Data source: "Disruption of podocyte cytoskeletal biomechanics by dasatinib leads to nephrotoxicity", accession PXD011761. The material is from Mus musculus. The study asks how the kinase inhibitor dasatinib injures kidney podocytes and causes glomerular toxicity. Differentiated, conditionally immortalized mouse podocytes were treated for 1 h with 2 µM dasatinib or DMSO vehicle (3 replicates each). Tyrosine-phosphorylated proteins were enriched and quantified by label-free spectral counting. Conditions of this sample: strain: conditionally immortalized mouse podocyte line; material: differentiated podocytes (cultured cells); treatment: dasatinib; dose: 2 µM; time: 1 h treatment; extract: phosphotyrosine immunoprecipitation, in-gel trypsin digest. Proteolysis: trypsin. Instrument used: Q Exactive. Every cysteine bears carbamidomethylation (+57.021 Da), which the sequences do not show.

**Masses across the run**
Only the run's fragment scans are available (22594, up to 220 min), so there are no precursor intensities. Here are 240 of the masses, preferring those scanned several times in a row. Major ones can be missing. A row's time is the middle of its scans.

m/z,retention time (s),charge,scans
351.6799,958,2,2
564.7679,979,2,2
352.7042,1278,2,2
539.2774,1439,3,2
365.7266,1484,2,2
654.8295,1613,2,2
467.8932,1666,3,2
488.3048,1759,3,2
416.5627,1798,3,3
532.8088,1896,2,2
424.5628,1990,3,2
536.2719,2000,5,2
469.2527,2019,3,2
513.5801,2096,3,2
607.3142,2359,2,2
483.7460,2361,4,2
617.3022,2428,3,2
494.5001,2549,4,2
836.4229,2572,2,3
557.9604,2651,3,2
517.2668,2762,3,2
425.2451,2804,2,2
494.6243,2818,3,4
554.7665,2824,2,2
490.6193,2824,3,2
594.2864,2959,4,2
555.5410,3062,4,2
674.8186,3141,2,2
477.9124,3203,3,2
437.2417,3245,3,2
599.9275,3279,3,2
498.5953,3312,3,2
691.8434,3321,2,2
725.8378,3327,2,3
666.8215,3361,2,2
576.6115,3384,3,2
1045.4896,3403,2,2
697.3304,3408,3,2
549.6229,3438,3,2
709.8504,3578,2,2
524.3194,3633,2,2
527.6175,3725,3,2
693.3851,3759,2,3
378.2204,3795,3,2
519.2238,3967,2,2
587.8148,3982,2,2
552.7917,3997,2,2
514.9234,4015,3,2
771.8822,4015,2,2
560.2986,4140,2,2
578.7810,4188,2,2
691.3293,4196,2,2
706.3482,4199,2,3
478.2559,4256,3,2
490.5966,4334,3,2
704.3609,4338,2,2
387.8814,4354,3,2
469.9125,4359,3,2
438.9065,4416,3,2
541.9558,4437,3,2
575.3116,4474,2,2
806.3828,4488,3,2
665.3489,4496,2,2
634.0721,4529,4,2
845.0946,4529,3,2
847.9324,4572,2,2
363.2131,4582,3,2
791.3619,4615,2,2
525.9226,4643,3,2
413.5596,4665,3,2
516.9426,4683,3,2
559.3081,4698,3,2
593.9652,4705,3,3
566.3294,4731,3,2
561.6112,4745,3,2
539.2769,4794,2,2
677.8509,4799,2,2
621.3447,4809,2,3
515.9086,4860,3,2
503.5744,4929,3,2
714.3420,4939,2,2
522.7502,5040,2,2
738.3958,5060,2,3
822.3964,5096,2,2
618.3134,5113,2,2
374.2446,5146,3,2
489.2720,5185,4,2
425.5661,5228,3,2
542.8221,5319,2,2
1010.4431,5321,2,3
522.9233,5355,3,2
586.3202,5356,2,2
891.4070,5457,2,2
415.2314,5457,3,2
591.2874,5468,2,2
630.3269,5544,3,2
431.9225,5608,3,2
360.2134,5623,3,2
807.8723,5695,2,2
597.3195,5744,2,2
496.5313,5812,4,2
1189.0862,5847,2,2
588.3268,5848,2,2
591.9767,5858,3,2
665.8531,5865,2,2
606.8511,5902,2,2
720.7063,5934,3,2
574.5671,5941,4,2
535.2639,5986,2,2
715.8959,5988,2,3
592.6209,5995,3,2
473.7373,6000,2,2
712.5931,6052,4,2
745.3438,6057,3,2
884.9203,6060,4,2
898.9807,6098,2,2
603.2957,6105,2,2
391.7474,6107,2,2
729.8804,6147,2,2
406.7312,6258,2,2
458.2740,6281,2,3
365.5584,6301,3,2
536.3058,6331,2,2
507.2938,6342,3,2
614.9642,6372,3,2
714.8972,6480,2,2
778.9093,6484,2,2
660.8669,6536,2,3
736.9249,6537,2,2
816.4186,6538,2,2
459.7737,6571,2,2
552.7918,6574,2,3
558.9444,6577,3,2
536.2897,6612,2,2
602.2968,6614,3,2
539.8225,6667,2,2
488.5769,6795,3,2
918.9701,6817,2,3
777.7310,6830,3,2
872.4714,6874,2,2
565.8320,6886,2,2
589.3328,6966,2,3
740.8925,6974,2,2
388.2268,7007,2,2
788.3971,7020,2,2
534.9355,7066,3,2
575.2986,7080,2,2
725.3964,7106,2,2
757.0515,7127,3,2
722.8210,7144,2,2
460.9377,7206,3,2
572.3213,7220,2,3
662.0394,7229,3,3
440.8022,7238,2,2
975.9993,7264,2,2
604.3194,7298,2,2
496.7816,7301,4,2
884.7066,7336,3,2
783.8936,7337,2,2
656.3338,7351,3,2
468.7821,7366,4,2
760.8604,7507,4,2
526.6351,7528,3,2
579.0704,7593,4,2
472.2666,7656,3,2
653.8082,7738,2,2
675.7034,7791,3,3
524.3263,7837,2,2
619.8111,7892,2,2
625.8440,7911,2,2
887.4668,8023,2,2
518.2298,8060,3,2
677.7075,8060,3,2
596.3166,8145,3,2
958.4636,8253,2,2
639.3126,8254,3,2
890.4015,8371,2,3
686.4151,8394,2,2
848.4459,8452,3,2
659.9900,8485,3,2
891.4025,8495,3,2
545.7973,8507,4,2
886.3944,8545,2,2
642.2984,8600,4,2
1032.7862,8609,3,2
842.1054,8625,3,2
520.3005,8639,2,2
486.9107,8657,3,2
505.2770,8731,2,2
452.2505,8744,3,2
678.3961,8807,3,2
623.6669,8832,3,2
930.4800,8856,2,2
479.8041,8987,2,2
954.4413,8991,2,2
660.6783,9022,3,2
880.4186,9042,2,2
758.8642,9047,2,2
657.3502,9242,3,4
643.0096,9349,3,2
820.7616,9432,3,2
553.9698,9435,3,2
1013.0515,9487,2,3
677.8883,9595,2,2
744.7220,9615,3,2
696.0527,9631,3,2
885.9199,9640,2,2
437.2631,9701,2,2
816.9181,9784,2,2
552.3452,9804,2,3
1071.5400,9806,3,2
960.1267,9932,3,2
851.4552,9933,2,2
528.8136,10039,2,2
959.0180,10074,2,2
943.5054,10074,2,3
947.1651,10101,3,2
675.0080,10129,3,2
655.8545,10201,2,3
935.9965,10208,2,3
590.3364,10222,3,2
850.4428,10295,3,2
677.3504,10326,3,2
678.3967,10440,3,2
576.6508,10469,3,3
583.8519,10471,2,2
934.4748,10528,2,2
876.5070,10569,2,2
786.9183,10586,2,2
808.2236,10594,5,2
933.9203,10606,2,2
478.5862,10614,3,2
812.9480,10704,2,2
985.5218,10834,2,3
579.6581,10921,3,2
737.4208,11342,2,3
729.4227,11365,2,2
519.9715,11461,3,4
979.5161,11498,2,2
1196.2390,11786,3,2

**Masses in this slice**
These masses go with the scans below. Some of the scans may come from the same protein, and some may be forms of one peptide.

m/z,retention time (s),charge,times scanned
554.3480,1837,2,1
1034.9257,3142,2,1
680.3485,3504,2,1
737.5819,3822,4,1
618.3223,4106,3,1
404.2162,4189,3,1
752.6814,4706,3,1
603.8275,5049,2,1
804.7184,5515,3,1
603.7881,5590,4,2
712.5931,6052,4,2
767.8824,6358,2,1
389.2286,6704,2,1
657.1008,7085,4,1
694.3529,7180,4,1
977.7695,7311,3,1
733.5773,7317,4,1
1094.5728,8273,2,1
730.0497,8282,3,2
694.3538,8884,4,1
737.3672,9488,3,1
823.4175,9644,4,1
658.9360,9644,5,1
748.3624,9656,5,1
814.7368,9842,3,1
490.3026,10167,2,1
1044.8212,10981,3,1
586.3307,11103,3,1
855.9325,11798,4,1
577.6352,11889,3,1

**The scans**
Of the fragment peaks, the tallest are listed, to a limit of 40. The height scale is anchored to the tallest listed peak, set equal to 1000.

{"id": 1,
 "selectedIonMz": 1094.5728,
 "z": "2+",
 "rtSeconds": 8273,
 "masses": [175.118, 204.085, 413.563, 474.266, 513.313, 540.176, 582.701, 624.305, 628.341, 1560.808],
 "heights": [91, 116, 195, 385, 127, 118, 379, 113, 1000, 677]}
Match: LRKDDPLTNLNTAFDVAER [uncertain, 60%]
Ions assigned: 628.341 = b(5), 1560.808 = y(14), 474.266 = y(4), 513.313 = b(4), 175.118 = y(1)

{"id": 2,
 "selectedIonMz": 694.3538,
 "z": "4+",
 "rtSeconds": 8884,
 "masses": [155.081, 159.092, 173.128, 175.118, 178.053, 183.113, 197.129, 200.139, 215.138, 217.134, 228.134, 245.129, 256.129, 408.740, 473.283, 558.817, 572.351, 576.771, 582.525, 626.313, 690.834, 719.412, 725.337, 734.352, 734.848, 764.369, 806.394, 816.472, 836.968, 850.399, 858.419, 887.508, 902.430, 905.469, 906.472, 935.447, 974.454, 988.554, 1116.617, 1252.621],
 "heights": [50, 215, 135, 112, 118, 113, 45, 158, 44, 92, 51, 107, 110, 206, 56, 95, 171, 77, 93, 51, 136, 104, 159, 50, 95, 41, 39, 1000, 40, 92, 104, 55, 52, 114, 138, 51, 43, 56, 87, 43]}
Match: EIGHKNPSAM[Oxidation]AVESFTATAPFVQIGR [probable, 90%]
Ions assigned: 816.472 = y(7), 408.740 = y(7)^2, 572.351 = y(5), 725.337 = b(14)-H2O^2, 200.139 = internal-VQ-CO, 690.834 = b(13)^2, 175.118 = y(1), 256.129 = internal-PSA, 245.129 = internal-PF, 719.412 = y(6), 858.419 = b(16)^2, 217.134 = internal-PF-CO, 576.771 = b(11)^2, 988.554 = y(9), 473.283 = y(4), 887.508 = y(8), 935.447 = b(18)-H2O^2, 626.313 = b(12)^2, 228.134 = internal-VQ, 734.352 = b(14)^2, 215.138 = a(2)

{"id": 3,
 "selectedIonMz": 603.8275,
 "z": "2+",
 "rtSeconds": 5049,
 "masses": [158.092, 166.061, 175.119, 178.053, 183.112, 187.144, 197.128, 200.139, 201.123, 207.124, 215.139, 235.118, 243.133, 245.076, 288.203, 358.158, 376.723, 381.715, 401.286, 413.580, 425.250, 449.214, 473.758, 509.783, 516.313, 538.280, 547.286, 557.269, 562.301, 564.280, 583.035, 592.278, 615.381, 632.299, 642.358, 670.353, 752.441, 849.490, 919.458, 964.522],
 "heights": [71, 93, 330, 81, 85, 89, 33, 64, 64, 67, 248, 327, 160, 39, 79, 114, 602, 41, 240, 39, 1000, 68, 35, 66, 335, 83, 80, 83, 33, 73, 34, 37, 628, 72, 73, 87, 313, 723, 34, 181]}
Match: LEDPHVDIIR [secure, 99%]
Ions assigned: 425.250 = y(7)^2, 849.490 = y(7), 615.381 = y(5), 376.723 = y(6)^2, 516.313 = y(4), 175.119 = y(1), 235.118 = internal-PH, 752.441 = y(6), 215.139 = a(2), 401.286 = y(3), 964.522 = y(8), 243.133 = b(2), 358.158 = b(3), 538.280 = y(9)-H2O^2, 547.286 = y(9)^2, 288.203 = y(2), 564.280 = a(5), 158.092 = y(1)-NH3, 449.214 = internal-DPHV, 207.124 = internal-PH-CO, 245.076 = internal-ED, 592.278 = b(5), 473.758 = y(8)-H2O^2, 919.458 = b(8), 562.301 = internal-PHVDI

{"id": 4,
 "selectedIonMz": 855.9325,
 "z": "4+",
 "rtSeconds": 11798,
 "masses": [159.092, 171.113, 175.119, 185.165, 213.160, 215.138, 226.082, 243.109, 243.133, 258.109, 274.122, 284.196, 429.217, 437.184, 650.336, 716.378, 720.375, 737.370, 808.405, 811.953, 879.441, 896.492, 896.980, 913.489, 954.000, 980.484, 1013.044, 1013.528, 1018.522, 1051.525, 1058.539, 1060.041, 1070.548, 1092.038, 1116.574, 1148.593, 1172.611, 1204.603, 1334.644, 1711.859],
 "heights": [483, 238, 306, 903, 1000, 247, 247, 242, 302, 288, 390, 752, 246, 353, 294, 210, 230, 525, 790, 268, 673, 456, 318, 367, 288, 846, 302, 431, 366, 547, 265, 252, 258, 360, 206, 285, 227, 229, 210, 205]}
Match: VLAVNQENEQLM[Oxidation]EDYEKLASDLLEWIRR [probable, 90%]
Ions assigned: 213.160 = b(2), 185.165 = a(2), 284.196 = b(3), 159.092 = imm W, 896.492 = y(14)^2, 1018.522 = y(16)^2, 1092.038 = y(17)^2, 175.119 = y(1), 243.133 = internal-LE, 258.109 = internal-QE, 954.000 = y(15)^2, 1148.593 = y(18)^2, 1060.041 = y(17)-CH4SO^2, 215.138 = internal-LE-CO, 243.109 = internal-NQ, 171.113 = internal-AV
Probably co-isolated: LCYVALDFEQEM[Oxidation]ATAASSSSLEK [z=3] - 274.122 = b(2), 437.184 = b(3), 650.336 = y(6), 720.375 = b(6), 737.370 = y(7), 808.405 = y(8), 879.441 = y(9), 980.484 = y(10), 1051.525 = y(11)

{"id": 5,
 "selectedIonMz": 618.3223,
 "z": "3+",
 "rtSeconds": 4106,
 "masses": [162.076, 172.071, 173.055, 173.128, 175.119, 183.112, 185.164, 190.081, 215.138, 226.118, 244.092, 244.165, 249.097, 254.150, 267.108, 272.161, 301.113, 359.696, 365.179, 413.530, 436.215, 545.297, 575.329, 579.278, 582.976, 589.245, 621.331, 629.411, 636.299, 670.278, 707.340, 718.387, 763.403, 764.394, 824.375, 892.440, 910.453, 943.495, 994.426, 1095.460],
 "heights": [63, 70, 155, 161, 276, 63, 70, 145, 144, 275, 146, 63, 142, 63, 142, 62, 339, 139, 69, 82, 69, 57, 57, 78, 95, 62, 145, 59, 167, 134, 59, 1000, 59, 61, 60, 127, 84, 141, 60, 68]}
Match: EHVKVTSEPQPGFLER [probable, 90%]
Ions assigned: 718.387 = y(6), 175.119 = y(1), 226.118 = internal-PQ, 621.331 = y(5), 249.097 = b(2)-H2O, 267.108 = b(2), 943.495 = y(8), 359.696 = y(6)^2, 892.440 = b(8)-H2O, 910.453 = b(8), 764.394 = b(7)-NH3, 763.403 = b(7)-H2O, 575.329 = b(5)-H2O

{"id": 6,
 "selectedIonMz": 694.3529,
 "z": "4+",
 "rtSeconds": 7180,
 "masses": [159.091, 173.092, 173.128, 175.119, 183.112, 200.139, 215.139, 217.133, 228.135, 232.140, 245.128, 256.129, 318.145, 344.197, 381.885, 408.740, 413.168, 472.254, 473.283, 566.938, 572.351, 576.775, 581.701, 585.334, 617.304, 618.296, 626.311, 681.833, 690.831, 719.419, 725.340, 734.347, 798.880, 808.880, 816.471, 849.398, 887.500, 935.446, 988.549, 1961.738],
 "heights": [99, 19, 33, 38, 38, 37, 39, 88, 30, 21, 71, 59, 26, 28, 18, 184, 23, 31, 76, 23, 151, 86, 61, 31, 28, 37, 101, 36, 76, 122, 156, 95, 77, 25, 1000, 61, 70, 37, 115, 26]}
The same precursor as scan 2, but 28 min earlier. Shared peaks include scan 2's y(1), y(4), y(5), y(6), y(7), y(7)^2, y(8) and y(9).
Match: EIGHKNPSAM[Oxidation]AVESFTATAPFVQIGR [probable, 90%]
Ions assigned: 816.471 = y(7), 408.740 = y(7)^2, 725.340 = b(14)-H2O^2, 572.351 = y(5), 719.419 = y(6), 988.549 = y(9), 626.311 = b(12)^2, 734.347 = b(14)^2, 217.133 = internal-PF-CO, 576.775 = b(11)^2, 798.880 = b(15)-H2O^2, 690.831 = b(13)^2, 473.283 = y(4), 245.128 = internal-PF, 887.500 = y(8), 849.398 = b(16)-H2O^2, 256.129 = internal-PSA, 215.139 = a(2), 175.119 = y(1), 200.139 = internal-VQ-CO, 935.446 = b(18)-H2O^2, 472.254 = internal-PFVQ, 228.135 = internal-VQ, 617.304 = b(12)-H2O^2, 344.197 = internal-PFV, 318.145 = internal-M[Oxidation]AV, 232.140 = y(2), 173.092 = internal-TA

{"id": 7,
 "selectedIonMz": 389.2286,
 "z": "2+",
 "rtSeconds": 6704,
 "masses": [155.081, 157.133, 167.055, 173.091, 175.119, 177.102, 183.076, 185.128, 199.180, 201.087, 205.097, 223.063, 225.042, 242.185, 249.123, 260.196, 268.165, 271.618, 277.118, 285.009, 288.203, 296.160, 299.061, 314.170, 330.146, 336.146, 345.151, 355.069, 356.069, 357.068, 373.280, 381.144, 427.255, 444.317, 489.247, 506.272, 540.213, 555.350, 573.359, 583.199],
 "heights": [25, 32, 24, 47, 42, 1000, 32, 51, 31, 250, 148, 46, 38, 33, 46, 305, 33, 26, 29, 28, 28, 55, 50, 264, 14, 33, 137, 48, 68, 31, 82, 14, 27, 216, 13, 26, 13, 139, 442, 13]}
Match: GFEALLK [secure, 98%]
Ions assigned: 177.102 = a(2), 573.359 = y(5), 260.196 = y(2), 314.170 = internal-EAL, 201.087 = internal-EA, 444.317 = y(4), 205.097 = b(2), 555.350 = y(5)-H2O, 373.280 = y(3), 296.160 = internal-EAL-H2O, 185.128 = internal-AL, 173.091 = internal-EA-CO, 249.123 = internal-FE-CO, 242.185 = y(2)-H2O, 183.076 = internal-EA-H2O, 157.133 = internal-AL-CO, 277.118 = internal-FE, 427.255 = internal-EALL

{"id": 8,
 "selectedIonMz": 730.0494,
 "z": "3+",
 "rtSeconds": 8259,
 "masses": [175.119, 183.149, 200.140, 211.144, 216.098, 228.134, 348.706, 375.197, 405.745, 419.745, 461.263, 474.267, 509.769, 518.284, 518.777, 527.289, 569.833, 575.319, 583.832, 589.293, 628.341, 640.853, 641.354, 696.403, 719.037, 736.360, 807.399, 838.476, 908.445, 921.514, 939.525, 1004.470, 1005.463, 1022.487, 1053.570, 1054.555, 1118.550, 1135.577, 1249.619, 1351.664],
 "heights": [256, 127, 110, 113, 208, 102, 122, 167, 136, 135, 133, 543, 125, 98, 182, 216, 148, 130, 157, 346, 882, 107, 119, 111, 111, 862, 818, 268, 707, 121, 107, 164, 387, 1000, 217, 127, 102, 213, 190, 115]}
Match: LRKDDPLTNLNTAFDVAER [secure, 99%]
Ions assigned: 1022.487 = y(9), 628.341 = b(5), 736.360 = y(6), 807.399 = y(7), 908.445 = y(8), 474.267 = y(4), 1005.463 = y(9)-NH3, 589.293 = y(5), 838.476 = b(7), 175.119 = y(1), 1053.570 = b(9), 527.289 = b(9)^2, 1135.577 = y(10), 216.098 = internal-TN, 1249.619 = y(11), 518.777 = b(9)-NH3^2, 375.197 = y(3), 1004.470 = y(9)-H2O, 583.832 = b(10)^2, 419.745 = b(7)^2, 461.263 = b(8)-H2O^2, 575.319 = b(10)-NH3^2, 183.149 = internal-PL-CO, 921.514 = b(8)-H2O, 641.354 = b(11)^2 iso1, 211.144 = internal-PL, 200.140 = internal-NL-CO, 939.525 = b(8), 640.853 = b(11)^2, 228.134 = internal-NL, 1118.550 = y(10)-NH3, 518.284 = b(9)-H2O^2

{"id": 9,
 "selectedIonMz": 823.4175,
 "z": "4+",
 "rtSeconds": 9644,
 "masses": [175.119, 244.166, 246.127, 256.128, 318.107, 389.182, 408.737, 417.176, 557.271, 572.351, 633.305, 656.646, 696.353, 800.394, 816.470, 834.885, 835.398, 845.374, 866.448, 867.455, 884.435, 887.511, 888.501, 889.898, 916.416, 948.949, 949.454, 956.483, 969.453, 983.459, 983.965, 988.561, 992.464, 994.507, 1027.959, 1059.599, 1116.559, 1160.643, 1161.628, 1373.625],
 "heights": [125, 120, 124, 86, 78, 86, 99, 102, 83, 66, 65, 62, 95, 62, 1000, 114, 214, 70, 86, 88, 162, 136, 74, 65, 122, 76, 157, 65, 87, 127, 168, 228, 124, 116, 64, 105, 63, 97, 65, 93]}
Compared with scan 2, this peptide measures about 516.25 Da heavier. Recurring here: that scan's y(1), y(5), y(7), y(7)^2, y(8) and y(9). Shifted by that mass, divided by the ion's charge: scan 2's b(11)^2 to 834.885 (b(15)^2 here), b(12)^2 to 884.435 (b(16)^2 here), b(13)^2 to 948.949 (b(17)^2 here), b(14)^2 to 992.464 (b(18)^2 here).
Match: NFDREIGHKNPSAMAVESFTATAPFVQIGR [probable, 90%]
Ions assigned: 816.470 = y(7), 988.561 = y(9), 983.965 = b(18)-NH3^2, 884.435 = b(16)^2, 949.454 = b(17)^2 iso1, 887.511 = y(8), 983.459 = b(18)-H2O^2, 175.119 = y(1), 992.464 = b(18)^2, 834.885 = b(15)^2, 1059.599 = y(10), 408.737 = y(7)^2, 1160.643 = y(11), 969.453 = b(8), 256.128 = internal-PSA, 557.271 = internal-PSAMAV, 948.949 = b(17)^2, 572.351 = y(5)

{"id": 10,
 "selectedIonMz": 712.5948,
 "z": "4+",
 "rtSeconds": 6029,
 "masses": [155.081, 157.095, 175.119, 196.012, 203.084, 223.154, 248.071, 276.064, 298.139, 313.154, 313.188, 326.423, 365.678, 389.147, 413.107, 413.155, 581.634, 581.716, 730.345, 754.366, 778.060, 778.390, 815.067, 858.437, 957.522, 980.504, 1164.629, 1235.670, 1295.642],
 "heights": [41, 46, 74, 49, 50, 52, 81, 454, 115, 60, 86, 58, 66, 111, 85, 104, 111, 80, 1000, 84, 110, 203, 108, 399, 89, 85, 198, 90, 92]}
Match: DCLQALEDGHSTSSIYLVKPENTNR [probable, 90%]
Ions assigned: 730.345 = y(6), 276.064 = b(2), 858.437 = y(7), 389.147 = b(3), 957.522 = y(8), 313.188 = internal-LQA, 248.071 = a(2), 175.119 = y(1), 365.678 = y(6)^2

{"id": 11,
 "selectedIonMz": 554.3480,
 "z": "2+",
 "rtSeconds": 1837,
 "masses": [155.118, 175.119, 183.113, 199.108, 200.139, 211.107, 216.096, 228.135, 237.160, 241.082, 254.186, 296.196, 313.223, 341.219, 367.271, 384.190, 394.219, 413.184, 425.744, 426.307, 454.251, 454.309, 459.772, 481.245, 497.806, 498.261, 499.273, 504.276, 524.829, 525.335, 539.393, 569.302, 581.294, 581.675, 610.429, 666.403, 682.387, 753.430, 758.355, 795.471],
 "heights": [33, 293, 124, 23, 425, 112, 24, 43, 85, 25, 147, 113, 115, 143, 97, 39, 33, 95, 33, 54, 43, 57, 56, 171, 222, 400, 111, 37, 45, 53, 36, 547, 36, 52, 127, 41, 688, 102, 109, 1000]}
Match: KIAILGFAFK [probable, 85%]
Ions assigned: 795.471 = y(7), 682.387 = y(6), 569.302 = y(5), 313.223 = b(3), 296.196 = b(3)-NH3, 426.307 = b(4), 539.393 = b(5)

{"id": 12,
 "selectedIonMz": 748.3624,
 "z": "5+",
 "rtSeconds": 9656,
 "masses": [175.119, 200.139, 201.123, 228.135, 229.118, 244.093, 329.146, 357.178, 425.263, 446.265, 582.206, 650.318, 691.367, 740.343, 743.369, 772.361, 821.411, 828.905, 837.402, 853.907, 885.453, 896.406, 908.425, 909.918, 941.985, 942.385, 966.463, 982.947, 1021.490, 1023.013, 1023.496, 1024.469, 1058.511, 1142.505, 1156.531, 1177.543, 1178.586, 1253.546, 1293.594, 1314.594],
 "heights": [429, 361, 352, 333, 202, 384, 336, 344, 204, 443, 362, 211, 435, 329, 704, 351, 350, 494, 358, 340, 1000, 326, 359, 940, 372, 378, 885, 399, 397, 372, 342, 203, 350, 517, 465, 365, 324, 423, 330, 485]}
Match: IDQLECDHQLIQEALIFDNKHTNYNMEHIR [probable, 90%]
Ions assigned: 909.918 = y(14)^2, 966.463 = y(15)^2, 1314.594 = y(10), 175.119 = y(1), 1023.013 = y(16)^2, 1177.543 = y(9), 201.123 = a(2), 1058.511 = y(17)^2, 357.178 = b(3), 329.146 = internal-QEA, 425.263 = y(3), 229.118 = b(2)

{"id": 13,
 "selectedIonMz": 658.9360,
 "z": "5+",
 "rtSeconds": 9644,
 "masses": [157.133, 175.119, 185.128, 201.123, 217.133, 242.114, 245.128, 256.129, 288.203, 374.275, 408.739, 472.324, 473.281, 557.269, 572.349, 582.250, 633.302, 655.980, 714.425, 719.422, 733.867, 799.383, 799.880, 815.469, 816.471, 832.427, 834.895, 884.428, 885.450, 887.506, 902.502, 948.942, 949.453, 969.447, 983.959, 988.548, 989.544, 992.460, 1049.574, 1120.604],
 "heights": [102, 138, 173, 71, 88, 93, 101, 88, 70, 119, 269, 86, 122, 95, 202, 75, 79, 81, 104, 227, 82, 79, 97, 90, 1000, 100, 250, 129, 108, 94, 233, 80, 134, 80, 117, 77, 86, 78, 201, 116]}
Same neutral mass as scan 9, in a different charge state and at about the same time. Recurring here: that scan's b(17)^2, b(18)^2, y(1), y(5), y(7), y(7)^2, y(8) and y(9).
Match: NFDREIGHKNPSAMAVESFTATAPFVQIGR [probable, 90%]
Ions assigned: 816.471 = y(7), 408.739 = y(7)^2, 834.895 = b(15)^2, 719.422 = y(6), 572.349 = y(5), 175.119 = y(1), 884.428 = b(16)^2, 473.281 = y(4), 983.959 = b(18)-NH3^2, 245.128 = internal-PF, 799.880 = b(14)^2 iso1, 557.269 = internal-PSAMAV, 887.506 = y(8), 217.133 = internal-PF-CO, 256.129 = internal-PSA, 989.544 = y(9) iso1, 733.867 = b(13)^2, 948.942 = b(17)^2, 969.447 = b(8), 799.383 = b(14)^2, 992.460 = b(18)^2, 988.548 = y(9)

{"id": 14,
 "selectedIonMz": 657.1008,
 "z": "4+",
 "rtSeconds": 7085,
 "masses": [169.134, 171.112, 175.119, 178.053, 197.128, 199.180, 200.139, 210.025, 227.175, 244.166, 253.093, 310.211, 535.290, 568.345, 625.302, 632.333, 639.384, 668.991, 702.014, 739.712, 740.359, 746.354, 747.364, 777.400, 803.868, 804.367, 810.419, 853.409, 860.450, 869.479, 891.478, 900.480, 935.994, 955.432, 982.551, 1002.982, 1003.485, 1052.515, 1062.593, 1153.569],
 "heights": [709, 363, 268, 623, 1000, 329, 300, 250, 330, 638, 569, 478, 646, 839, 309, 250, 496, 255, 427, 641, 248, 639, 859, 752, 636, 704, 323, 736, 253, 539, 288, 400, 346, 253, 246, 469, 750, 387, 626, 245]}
Match: VPVILVGNKVDLESEREVSSNEGR [probable, 90%]
Ions assigned: 197.128 = b(2), 777.400 = y(21)^3, 1003.485 = y(18)^2 iso1, 853.409 = y(15)^2, 169.134 = a(2), 804.367 = y(14)^2 iso1, 739.712 = y(20)^3, 746.354 = y(13)^2, 803.868 = y(14)^2, 310.211 = internal-PVI, 1002.982 = y(18)^2, 702.014 = y(19)^3, 1052.515 = y(19)^2, 810.419 = y(22)^3, 175.119 = y(1), 668.991 = y(18)^3, 632.333 = y(23)^4

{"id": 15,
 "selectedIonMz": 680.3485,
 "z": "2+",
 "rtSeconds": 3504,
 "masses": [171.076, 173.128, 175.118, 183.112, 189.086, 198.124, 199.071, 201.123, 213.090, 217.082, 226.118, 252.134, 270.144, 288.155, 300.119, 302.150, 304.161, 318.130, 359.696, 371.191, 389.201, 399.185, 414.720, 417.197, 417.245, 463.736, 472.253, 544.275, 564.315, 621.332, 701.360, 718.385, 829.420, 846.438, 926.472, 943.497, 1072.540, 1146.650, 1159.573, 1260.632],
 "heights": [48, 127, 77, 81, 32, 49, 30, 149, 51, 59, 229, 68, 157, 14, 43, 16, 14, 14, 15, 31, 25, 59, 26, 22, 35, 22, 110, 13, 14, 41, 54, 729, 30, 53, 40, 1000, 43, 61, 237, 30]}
Relative to scan 5, this peptide measures about 493.26 Da lighter. The peaks in common include that scan's y(1), y(5), y(6), y(6)^2 and y(8). Moved by the same mass: that scan's b(8) to 417.197 (b(4) here).
Match: VTSEPQPGFLER [secure, 99%]
Ions assigned: 943.497 = y(8), 718.385 = y(6), 1159.573 = y(10), 226.118 = internal-PQ, 270.144 = b(3)-H2O, 201.123 = b(2), 173.128 = a(2), 472.253 = y(8)^2, 183.112 = b(2)-H2O, 175.118 = y(1), 399.185 = b(4)-H2O, 217.082 = internal-SE, 701.360 = y(6)-NH3, 846.438 = y(7), 198.124 = internal-PQ-CO, 171.076 = internal-TS-H2O, 300.119 = internal-TSE-H2O, 1072.540 = y(9), 621.332 = y(5), 926.472 = y(8)-NH3, 417.245 = y(3), 189.086 = internal-TS, 829.420 = y(7)-NH3, 199.071 = internal-SE-H2O, 414.720 = y(7)-H2O^2, 389.201 = a(4), 463.736 = y(8)-NH3^2, 417.197 = b(4), 302.150 = internal-PGF, 359.696 = y(6)^2, 318.130 = internal-TSE, 288.155 = b(3), 564.315 = y(4), 304.161 = y(2), 544.275 = internal-PGFLE

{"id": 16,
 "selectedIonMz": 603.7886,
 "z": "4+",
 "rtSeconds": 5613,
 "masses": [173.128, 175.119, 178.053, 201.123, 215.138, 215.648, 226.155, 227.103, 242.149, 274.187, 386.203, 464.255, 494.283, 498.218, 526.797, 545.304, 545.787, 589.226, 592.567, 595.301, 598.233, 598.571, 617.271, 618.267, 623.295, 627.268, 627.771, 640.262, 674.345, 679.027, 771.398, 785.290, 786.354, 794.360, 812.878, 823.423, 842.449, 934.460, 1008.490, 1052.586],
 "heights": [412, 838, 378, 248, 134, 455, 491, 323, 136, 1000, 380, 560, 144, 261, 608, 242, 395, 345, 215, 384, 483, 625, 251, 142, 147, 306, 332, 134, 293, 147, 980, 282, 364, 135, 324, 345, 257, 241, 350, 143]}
Match: RGDFFYHSENPKYPEVGDVR [probable, 90%]
Ions assigned: 274.187 = y(2), 771.398 = y(7), 175.119 = y(1), 595.301 = a(5), 386.203 = y(7)^2, 786.354 = b(6), 627.771 = b(10)^2 iso1, 627.268 = b(10)^2, 674.345 = y(6), 498.218 = internal-PEVGD, 545.304 = y(5), 934.460 = y(8), 623.295 = b(5), 618.267 = b(10)-H2O^2

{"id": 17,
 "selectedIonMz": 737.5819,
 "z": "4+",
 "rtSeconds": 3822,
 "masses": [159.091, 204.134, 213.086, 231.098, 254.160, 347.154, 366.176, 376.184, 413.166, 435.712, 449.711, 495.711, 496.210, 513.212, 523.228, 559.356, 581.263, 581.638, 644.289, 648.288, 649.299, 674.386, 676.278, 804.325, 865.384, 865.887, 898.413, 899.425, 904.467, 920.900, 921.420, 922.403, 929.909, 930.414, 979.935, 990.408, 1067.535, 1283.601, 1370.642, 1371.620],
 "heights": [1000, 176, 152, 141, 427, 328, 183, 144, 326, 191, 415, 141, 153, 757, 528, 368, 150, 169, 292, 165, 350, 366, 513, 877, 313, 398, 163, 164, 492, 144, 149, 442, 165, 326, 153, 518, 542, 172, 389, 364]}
Match: HVEM[Oxidation]YQWVETEESSEYTEDGQVKK [secure, 99%]
Ions assigned: 159.091 = imm W, 804.325 = b(6), 513.212 = b(4), 1067.535 = y(9), 990.408 = b(7), 676.278 = b(5), 904.467 = y(8), 865.887 = y(15)^2 iso1, 1370.642 = y(12), 559.356 = y(5), 674.386 = y(6), 930.414 = y(16)^2 iso1, 865.384 = y(15)^2, 366.176 = b(3), 1283.601 = y(11), 929.909 = y(16)^2, 496.210 = b(7)^2 iso1, 213.086 = internal-ET-H2O, 920.900 = y(16)-H2O^2, 495.711 = b(7)^2, 231.098 = internal-ET

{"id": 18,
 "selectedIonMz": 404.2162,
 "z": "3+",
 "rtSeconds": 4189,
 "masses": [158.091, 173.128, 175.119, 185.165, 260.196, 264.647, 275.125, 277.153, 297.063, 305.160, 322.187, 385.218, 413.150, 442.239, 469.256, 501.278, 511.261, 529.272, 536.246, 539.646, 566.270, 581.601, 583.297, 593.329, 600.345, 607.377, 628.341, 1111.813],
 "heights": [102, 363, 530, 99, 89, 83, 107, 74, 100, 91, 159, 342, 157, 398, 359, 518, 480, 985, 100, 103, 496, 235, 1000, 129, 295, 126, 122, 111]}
Match: RLDGSVNFFR [secure, 99%]
Ions assigned: 583.297 = y(4), 529.272 = b(5), 175.119 = y(1), 501.278 = a(5), 566.270 = y(4)-NH3, 511.261 = b(5)-H2O, 442.239 = b(4), 469.256 = y(3), 385.218 = b(3), 600.345 = a(6), 322.187 = y(2), 628.341 = b(6), 158.091 = y(1)-NH3, 305.160 = y(2)-NH3

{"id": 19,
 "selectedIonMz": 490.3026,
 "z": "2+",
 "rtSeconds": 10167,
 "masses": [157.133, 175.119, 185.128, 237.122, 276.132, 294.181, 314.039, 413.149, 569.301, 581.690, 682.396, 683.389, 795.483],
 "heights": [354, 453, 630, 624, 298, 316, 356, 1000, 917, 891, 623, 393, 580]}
Relative to scan 11, the neutral mass is about 128.09 Da lighter. Recurring here: scan 11's y(5), y(6) and y(7). Shifted by that mass: scan 11's b(3) to 185.128 (b(2) here).
Match: IAILGFAFK [secure, 99%]
Ions assigned: 569.301 = y(5), 185.128 = b(2), 682.396 = y(6), 795.483 = y(7), 157.133 = a(2), 294.181 = y(2), 276.132 = internal-GFA

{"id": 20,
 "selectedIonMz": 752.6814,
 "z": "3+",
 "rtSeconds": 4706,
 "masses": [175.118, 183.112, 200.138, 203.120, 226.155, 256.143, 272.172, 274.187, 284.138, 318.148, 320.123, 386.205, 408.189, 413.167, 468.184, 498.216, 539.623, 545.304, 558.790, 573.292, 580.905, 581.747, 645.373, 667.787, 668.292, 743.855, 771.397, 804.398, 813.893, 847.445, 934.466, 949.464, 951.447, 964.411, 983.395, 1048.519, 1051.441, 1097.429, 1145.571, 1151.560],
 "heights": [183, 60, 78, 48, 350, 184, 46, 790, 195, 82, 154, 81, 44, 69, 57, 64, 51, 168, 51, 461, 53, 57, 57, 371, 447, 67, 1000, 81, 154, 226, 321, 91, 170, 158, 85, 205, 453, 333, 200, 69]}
Compared with scan 16, this peptide measures about 156.10 Da lighter. Shared peaks include scan 16's y(1), y(2), y(5), y(7), y(7)^2 and y(8).
Match: GDFFYHSENPKYPEVGDVR [secure, 99%]
Ions assigned: 771.397 = y(7), 274.187 = y(2), 226.155 = internal-PK, 1097.429 = b(9), 934.466 = y(8), 175.118 = y(1), 545.304 = y(5), 320.123 = b(3), 813.893 = y(14)^2, 983.395 = b(8), 386.205 = y(7)^2, 498.216 = internal-PEVGD, 468.184 = internal-HSEN

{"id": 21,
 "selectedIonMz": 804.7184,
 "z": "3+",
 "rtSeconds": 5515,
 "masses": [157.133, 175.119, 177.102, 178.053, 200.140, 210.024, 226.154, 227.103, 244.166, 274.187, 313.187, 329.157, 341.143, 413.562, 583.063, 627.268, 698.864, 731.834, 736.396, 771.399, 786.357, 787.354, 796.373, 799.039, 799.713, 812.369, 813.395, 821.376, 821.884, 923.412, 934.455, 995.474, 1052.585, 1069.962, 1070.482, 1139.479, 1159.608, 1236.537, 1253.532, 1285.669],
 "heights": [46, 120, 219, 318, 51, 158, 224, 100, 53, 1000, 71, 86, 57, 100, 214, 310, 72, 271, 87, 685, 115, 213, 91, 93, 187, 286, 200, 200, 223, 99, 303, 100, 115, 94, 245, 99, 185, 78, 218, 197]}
The same neutral mass as scan 16, in a different charge state, but 2 min earlier. Recurring here: scan 16's b(6), b(10)^2, y(1), y(2), y(7) and y(8).
Match: RGDFFYHSENPKYPEVGDVR [probable, 90%]
Ions assigned: 274.187 = y(2), 771.399 = y(7), 627.268 = b(10)^2, 934.455 = y(8), 812.369 = b(13)-H2O^2, 226.154 = internal-PK, 821.884 = b(13)^2 iso1, 1253.532 = b(10), 821.376 = b(13)^2, 1159.608 = y(10), 175.119 = y(1), 786.357 = b(6), 227.103 = internal-PE, 1139.479 = b(9), 923.412 = b(7), 799.039 = prec-NH3^3, 329.157 = b(3), 341.143 = internal-ENP

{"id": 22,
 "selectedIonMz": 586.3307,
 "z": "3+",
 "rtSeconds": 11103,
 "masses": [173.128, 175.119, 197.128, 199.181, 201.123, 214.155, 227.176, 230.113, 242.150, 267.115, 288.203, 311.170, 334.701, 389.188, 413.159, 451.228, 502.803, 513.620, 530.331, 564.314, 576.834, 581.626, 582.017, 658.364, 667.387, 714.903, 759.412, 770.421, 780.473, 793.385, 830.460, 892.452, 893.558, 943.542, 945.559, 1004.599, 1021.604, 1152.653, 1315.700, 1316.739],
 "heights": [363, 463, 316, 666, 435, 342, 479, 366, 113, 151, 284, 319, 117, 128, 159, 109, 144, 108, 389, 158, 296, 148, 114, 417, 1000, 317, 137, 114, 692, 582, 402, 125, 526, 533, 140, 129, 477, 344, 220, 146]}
Match: VTQLYMQLLHEIIR [secure, 99%]
Ions assigned: 667.387 = y(5), 780.473 = y(6), 199.181 = internal-LL-CO, 893.558 = y(7), 227.176 = internal-LL, 1021.604 = y(8), 175.119 = y(1), 201.123 = b(2), 658.364 = y(10)^2, 530.331 = y(4), 230.113 = internal-TQ, 173.128 = a(2), 1152.653 = y(9), 214.155 = internal-QL-CO, 311.170 = b(3)-H2O, 714.903 = y(11)^2, 576.834 = y(9)^2, 288.203 = y(2), 502.803 = y(8)-NH3^2, 1004.599 = y(8)-NH3, 770.421 = y(12)-NH3^2, 242.150 = internal-QL

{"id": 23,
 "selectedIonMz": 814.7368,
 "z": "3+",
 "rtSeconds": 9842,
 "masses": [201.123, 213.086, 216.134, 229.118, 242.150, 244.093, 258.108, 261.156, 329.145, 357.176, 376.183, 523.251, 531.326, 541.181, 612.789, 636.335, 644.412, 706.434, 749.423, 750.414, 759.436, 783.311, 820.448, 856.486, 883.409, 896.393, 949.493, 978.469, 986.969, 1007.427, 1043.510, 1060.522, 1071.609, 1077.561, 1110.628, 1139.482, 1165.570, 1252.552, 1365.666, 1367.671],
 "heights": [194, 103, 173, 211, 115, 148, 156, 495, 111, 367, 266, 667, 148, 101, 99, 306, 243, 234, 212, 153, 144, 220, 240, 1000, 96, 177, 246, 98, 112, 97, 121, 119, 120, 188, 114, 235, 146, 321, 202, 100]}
Match: IDQLECDHQLIQEALIFDNK [secure, 99%]
Ions assigned: 523.251 = y(4), 261.156 = y(2), 357.176 = b(3), 1252.552 = b(10), 636.335 = y(5), 376.183 = y(3), 949.493 = y(8), 820.448 = y(7), 1139.482 = b(9), 749.423 = y(6), 229.118 = b(2), 1365.666 = b(11), 201.123 = a(2), 1077.561 = y(9), 258.108 = internal-QE, 244.093 = internal-DQ, 1043.510 = y(17)^2, 1060.522 = y(9)-NH3, 242.150 = internal-QL, 986.969 = y(16)^2, 329.145 = internal-QEA, 541.181 = internal-CDHQ, 978.469 = y(16)-NH3^2

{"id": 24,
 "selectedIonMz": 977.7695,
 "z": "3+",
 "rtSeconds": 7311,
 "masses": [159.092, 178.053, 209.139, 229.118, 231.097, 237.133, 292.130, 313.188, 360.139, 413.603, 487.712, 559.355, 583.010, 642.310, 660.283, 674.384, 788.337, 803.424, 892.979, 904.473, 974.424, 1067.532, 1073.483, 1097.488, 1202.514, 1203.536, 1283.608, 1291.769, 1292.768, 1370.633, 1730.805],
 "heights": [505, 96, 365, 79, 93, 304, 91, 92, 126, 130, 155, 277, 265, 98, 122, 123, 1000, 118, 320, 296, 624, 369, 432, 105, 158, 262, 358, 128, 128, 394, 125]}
Compared with scan 17, this peptide measures about 16.01 Da lighter. Shared peaks include scan 17's y(5), y(6), y(8), y(9), y(11) and y(12). Moved by the same mass, divided by the ion's charge: that scan's b(7)^2 to 487.712.
Match: HVEMYQWVETEESSEYTEDGQVKK [secure, 99%]
Ions assigned: 788.337 = b(6), 974.424 = b(7), 159.092 = imm W, 1073.483 = b(8), 1370.633 = y(12), 1067.532 = y(9), 209.139 = a(2), 1283.608 = y(11), 237.133 = b(2), 904.473 = y(8), 559.355 = y(5), 1202.514 = b(9), 487.712 = b(7)^2, 360.139 = internal-ETE, 674.384 = y(6), 660.283 = b(5), 803.424 = y(7), 642.310 = y(11)^2, 231.097 = internal-ET, 292.130 = internal-YQ, 229.118 = internal-VE

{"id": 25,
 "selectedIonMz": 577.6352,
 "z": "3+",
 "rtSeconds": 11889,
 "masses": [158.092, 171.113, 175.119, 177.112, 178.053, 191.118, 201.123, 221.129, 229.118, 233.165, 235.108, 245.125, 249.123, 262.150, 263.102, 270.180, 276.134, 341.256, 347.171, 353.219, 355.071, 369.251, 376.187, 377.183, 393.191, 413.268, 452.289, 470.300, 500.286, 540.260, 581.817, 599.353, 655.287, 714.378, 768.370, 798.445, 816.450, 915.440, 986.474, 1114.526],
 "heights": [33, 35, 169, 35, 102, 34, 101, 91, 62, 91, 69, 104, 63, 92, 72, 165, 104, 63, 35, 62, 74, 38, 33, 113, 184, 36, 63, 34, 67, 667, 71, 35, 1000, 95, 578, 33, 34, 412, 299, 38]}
Match: LGVVTFQAFIDFMSR [secure, 99%]
Ions assigned: 655.287 = y(5), 540.260 = y(4), 768.370 = y(6), 915.440 = y(7), 986.474 = y(8), 393.191 = y(3), 175.119 = y(1), 270.180 = b(3), 377.183 = internal-TFQ, 245.125 = y(2)-NH3, 276.134 = internal-FQ, 201.123 = internal-VT, 262.150 = y(2), 221.129 = internal-TF-CO, 263.102 = internal-DF, 235.108 = internal-DF-CO, 452.289 = b(5)-H2O, 341.256 = a(4), 249.123 = internal-TF, 229.118 = internal-ID, 1114.526 = y(9), 369.251 = b(4), 599.353 = b(6)-H2O, 347.171 = internal-FQA, 171.113 = b(2), 470.300 = b(5), 798.445 = b(8)-H2O, 376.187 = internal-FID, 158.092 = y(1)-NH3

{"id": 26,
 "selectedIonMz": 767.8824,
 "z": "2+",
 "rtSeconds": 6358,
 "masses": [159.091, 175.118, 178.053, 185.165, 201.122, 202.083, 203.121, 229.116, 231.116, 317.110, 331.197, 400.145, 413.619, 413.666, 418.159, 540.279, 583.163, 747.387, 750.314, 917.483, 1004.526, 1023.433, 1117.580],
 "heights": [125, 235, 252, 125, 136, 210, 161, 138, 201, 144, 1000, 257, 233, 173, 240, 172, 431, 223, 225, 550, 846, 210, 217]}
Match: SNDTLSGISSIEPSK [secure, 99%]
Ions assigned: 331.197 = y(3), 1004.526 = y(10), 917.483 = y(9), 400.145 = b(4)-H2O, 418.159 = b(4), 747.387 = y(7), 202.083 = b(2), 317.110 = b(3), 201.122 = internal-LS

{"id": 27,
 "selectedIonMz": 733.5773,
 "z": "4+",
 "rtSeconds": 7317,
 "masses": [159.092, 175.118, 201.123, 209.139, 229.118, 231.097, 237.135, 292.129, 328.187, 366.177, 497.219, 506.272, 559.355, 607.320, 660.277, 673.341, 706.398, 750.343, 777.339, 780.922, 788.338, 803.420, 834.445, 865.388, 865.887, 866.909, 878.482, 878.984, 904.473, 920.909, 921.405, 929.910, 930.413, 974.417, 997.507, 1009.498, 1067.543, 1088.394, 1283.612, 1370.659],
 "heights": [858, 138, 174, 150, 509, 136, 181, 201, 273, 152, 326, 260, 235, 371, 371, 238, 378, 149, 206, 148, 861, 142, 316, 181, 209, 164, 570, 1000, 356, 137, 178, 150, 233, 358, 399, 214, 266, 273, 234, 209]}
Same neutral mass as scan 24, at another charge and at about the same time. Recurring here: scan 24's b(6), b(7), y(5), y(7), y(8), y(9), y(11) and y(12).
Match: HVEMYQWVETEESSEYTEDGQVKK [secure, 99%]
Ions assigned: 788.338 = b(6), 159.092 = imm W, 229.118 = internal-VE, 660.277 = b(5), 974.417 = b(7), 904.473 = y(8), 497.219 = b(4), 1067.543 = y(9), 559.355 = y(5), 1283.612 = y(11), 930.413 = y(16)^2 iso1, 1370.659 = y(12), 865.887 = y(15)^2 iso1, 292.129 = internal-YQ, 237.135 = b(2), 865.388 = y(15)^2, 921.405 = y(16)-NH3^2, 201.123 = internal-VE-CO, 366.177 = b(3), 209.139 = a(2), 929.910 = y(16)^2, 750.343 = y(13)^2, 803.420 = y(7), 920.909 = y(16)-H2O^2, 231.097 = internal-ET

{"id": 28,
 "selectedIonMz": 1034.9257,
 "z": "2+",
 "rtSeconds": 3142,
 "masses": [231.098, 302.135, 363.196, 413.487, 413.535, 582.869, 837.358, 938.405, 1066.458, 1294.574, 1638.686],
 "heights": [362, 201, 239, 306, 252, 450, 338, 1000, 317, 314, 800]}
Match: TEAEGGDDDLQTTEEDTSR [probable, 90%]
Ions assigned: 938.405 = y(8), 1638.686 = y(15), 231.098 = b(2), 837.358 = y(7), 1066.458 = y(9), 1294.574 = y(11), 363.196 = y(3), 302.135 = b(3)

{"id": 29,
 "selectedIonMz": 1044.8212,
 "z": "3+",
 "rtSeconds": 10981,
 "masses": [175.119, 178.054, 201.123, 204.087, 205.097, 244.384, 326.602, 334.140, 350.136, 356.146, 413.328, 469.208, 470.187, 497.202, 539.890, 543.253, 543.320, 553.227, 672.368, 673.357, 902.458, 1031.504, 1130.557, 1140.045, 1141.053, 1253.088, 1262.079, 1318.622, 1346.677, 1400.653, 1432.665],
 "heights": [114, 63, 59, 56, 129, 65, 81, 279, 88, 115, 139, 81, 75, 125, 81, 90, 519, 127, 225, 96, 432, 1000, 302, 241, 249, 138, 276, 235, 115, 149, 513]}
Match: FGEYIEDFRFQPEENTVETEEPLSAR [secure, 99%]
Ions assigned: 1031.504 = y(9), 543.320 = y(5), 1432.665 = b(11), 902.458 = y(8), 1130.557 = y(10), 334.140 = b(3), 1262.079 = y(21)^2, 1140.045 = y(19)^2, 1318.622 = y(22)^2, 672.368 = y(6), 1400.653 = b(23)^2, 1253.088 = y(21)-H2O^2, 205.097 = b(2), 497.202 = b(4), 356.146 = internal-PEE, 175.119 = y(1), 350.136 = internal-GEY, 469.208 = a(4), 470.187 = internal-PEEN, 201.123 = internal-TV

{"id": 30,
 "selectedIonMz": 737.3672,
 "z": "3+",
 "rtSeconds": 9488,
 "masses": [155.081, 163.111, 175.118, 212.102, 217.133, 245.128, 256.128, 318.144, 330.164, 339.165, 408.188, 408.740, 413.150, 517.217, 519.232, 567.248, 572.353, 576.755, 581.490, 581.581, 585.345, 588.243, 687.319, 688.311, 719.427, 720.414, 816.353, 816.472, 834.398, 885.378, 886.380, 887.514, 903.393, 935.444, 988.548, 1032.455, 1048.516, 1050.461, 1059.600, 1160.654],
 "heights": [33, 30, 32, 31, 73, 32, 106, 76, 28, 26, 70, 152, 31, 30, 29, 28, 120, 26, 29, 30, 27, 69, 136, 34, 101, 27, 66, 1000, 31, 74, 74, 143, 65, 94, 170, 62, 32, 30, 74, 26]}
Against scan 6, this peptide measures about 564.30 Da lighter. Recurring here: scan 6's y(1), y(5), y(6), y(7), y(7)^2, y(8) and y(9).
Match: NPSAM[Oxidation]AVESFTATAPFVQIGR [secure, 99%]
Ions assigned: 816.472 = y(7), 988.548 = y(9), 408.740 = y(7)^2, 887.514 = y(8), 687.319 = b(7), 572.353 = y(5), 256.128 = internal-PSA, 719.427 = y(6), 886.380 = b(9)-H2O iso1, 1059.600 = y(10), 885.378 = b(9)-H2O, 217.133 = internal-PF-CO, 588.243 = b(6), 816.353 = b(8), 903.393 = b(9), 1032.455 = b(10)-H2O, 1048.516 = y(20)^2, 245.128 = internal-PF, 175.118 = y(1), 212.102 = b(2), 1050.461 = b(10), 517.217 = b(5), 585.345 = internal-PFVQI, 1160.654 = y(11)

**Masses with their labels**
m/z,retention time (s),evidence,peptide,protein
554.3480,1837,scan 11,KIAILGFAFK,Ugdh
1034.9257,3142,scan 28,TEAEGGDDDLQTTEEDTSR,Spred1
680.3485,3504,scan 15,VTSEPQPGFLER,Tmem43
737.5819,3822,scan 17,HVEM[Oxidation]YQWVETEESSEYTEDGQVKK,Tmem43
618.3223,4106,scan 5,EHVKVTSEPQPGFLER,Tmem43
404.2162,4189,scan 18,RLDGSVNFFR,Angptl2
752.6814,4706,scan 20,GDFFYHSENPKYPEVGDVR,Tmem43
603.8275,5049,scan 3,LEDPHVDIIR,Tmem43
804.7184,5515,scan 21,RGDFFYHSENPKYPEVGDVR,Tmem43
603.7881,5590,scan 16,RGDFFYHSENPKYPEVGDVR,Tmem43
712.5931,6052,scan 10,DCLQALEDGHSTSSIYLVKPENTNR,Angptl2
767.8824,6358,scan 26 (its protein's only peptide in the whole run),SNDTLSGISSIEPSK,Miga2 (rests on one peptide)
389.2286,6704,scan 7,GFEALLK,Rangap1 (or a close relative)
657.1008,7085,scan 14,VPVILVGNKVDLESEREVSSNEGR,Rap2a
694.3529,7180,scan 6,EIGHKNPSAM[Oxidation]AVESFTATAPFVQIGR,Tmem43
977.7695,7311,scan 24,HVEMYQWVETEESSEYTEDGQVKK,Tmem43
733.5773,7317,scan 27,HVEMYQWVETEESSEYTEDGQVKK,Tmem43
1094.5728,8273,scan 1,LRKDDPLTNLNTAFDVAER (uncertain),"Actn1, if the peptide is right"
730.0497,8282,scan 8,LRKDDPLTNLNTAFDVAER,Actn1
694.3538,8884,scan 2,EIGHKNPSAM[Oxidation]AVESFTATAPFVQIGR,Tmem43
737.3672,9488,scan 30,NPSAM[Oxidation]AVESFTATAPFVQIGR,Tmem43
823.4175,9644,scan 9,NFDREIGHKNPSAMAVESFTATAPFVQIGR,Tmem43
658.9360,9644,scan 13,NFDREIGHKNPSAMAVESFTATAPFVQIGR,Tmem43
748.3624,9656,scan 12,IDQLECDHQLIQEALIFDNKHTNYNMEHIR,Actn1
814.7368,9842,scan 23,IDQLECDHQLIQEALIFDNK,Actn1
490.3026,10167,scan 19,IAILGFAFK,Ugdh
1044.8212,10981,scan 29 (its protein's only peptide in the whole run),FGEYIEDFRFQPEENTVETEEPLSAR,Gramd4 (rests on one peptide)
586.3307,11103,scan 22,VTQLYMQLLHEIIR,Angptl2 (or a close relative)
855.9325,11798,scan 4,VLAVNQENEQLM[Oxidation]EDYEKLASDLLEWIRR,Actn1
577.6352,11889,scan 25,LGVVTFQAFIDFMSR,Actn1

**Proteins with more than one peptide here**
- Scans 2, 3, 5, 6, 9, 13, 15, 16, 17, 20, 21, 24, 27 and 30: 9 peptides of Transmembrane protein 43 (Tmem43, Q9DBS1). These scans cover residues 13-28, 118-141, 160-189 and 211-240 of its 400 residues.
- Scans 4, 8, 12, 23 and 25: 5 peptides of Alpha-actinin-1 (Actn1, Q7TPR4). These scans cover residues 196-214, 265-292, 685-714 and 804-818 of its 892 residues. Scan 1 may belong here too.
- Scans 10, 18 and 22: 3 peptides of Angiopoietin-related protein 2 (Angptl2, Q9R045). These scans cover residues 134-147, 277-301 and 322-331 of its 493 residues. 1 of the peptides could also come from a close relative.
- Scans 11 and 19: 2 peptides of UDP-glucose 6-dehydrogenase (Ugdh, O70475). These scans cover residues 330-339 of its 493 residues.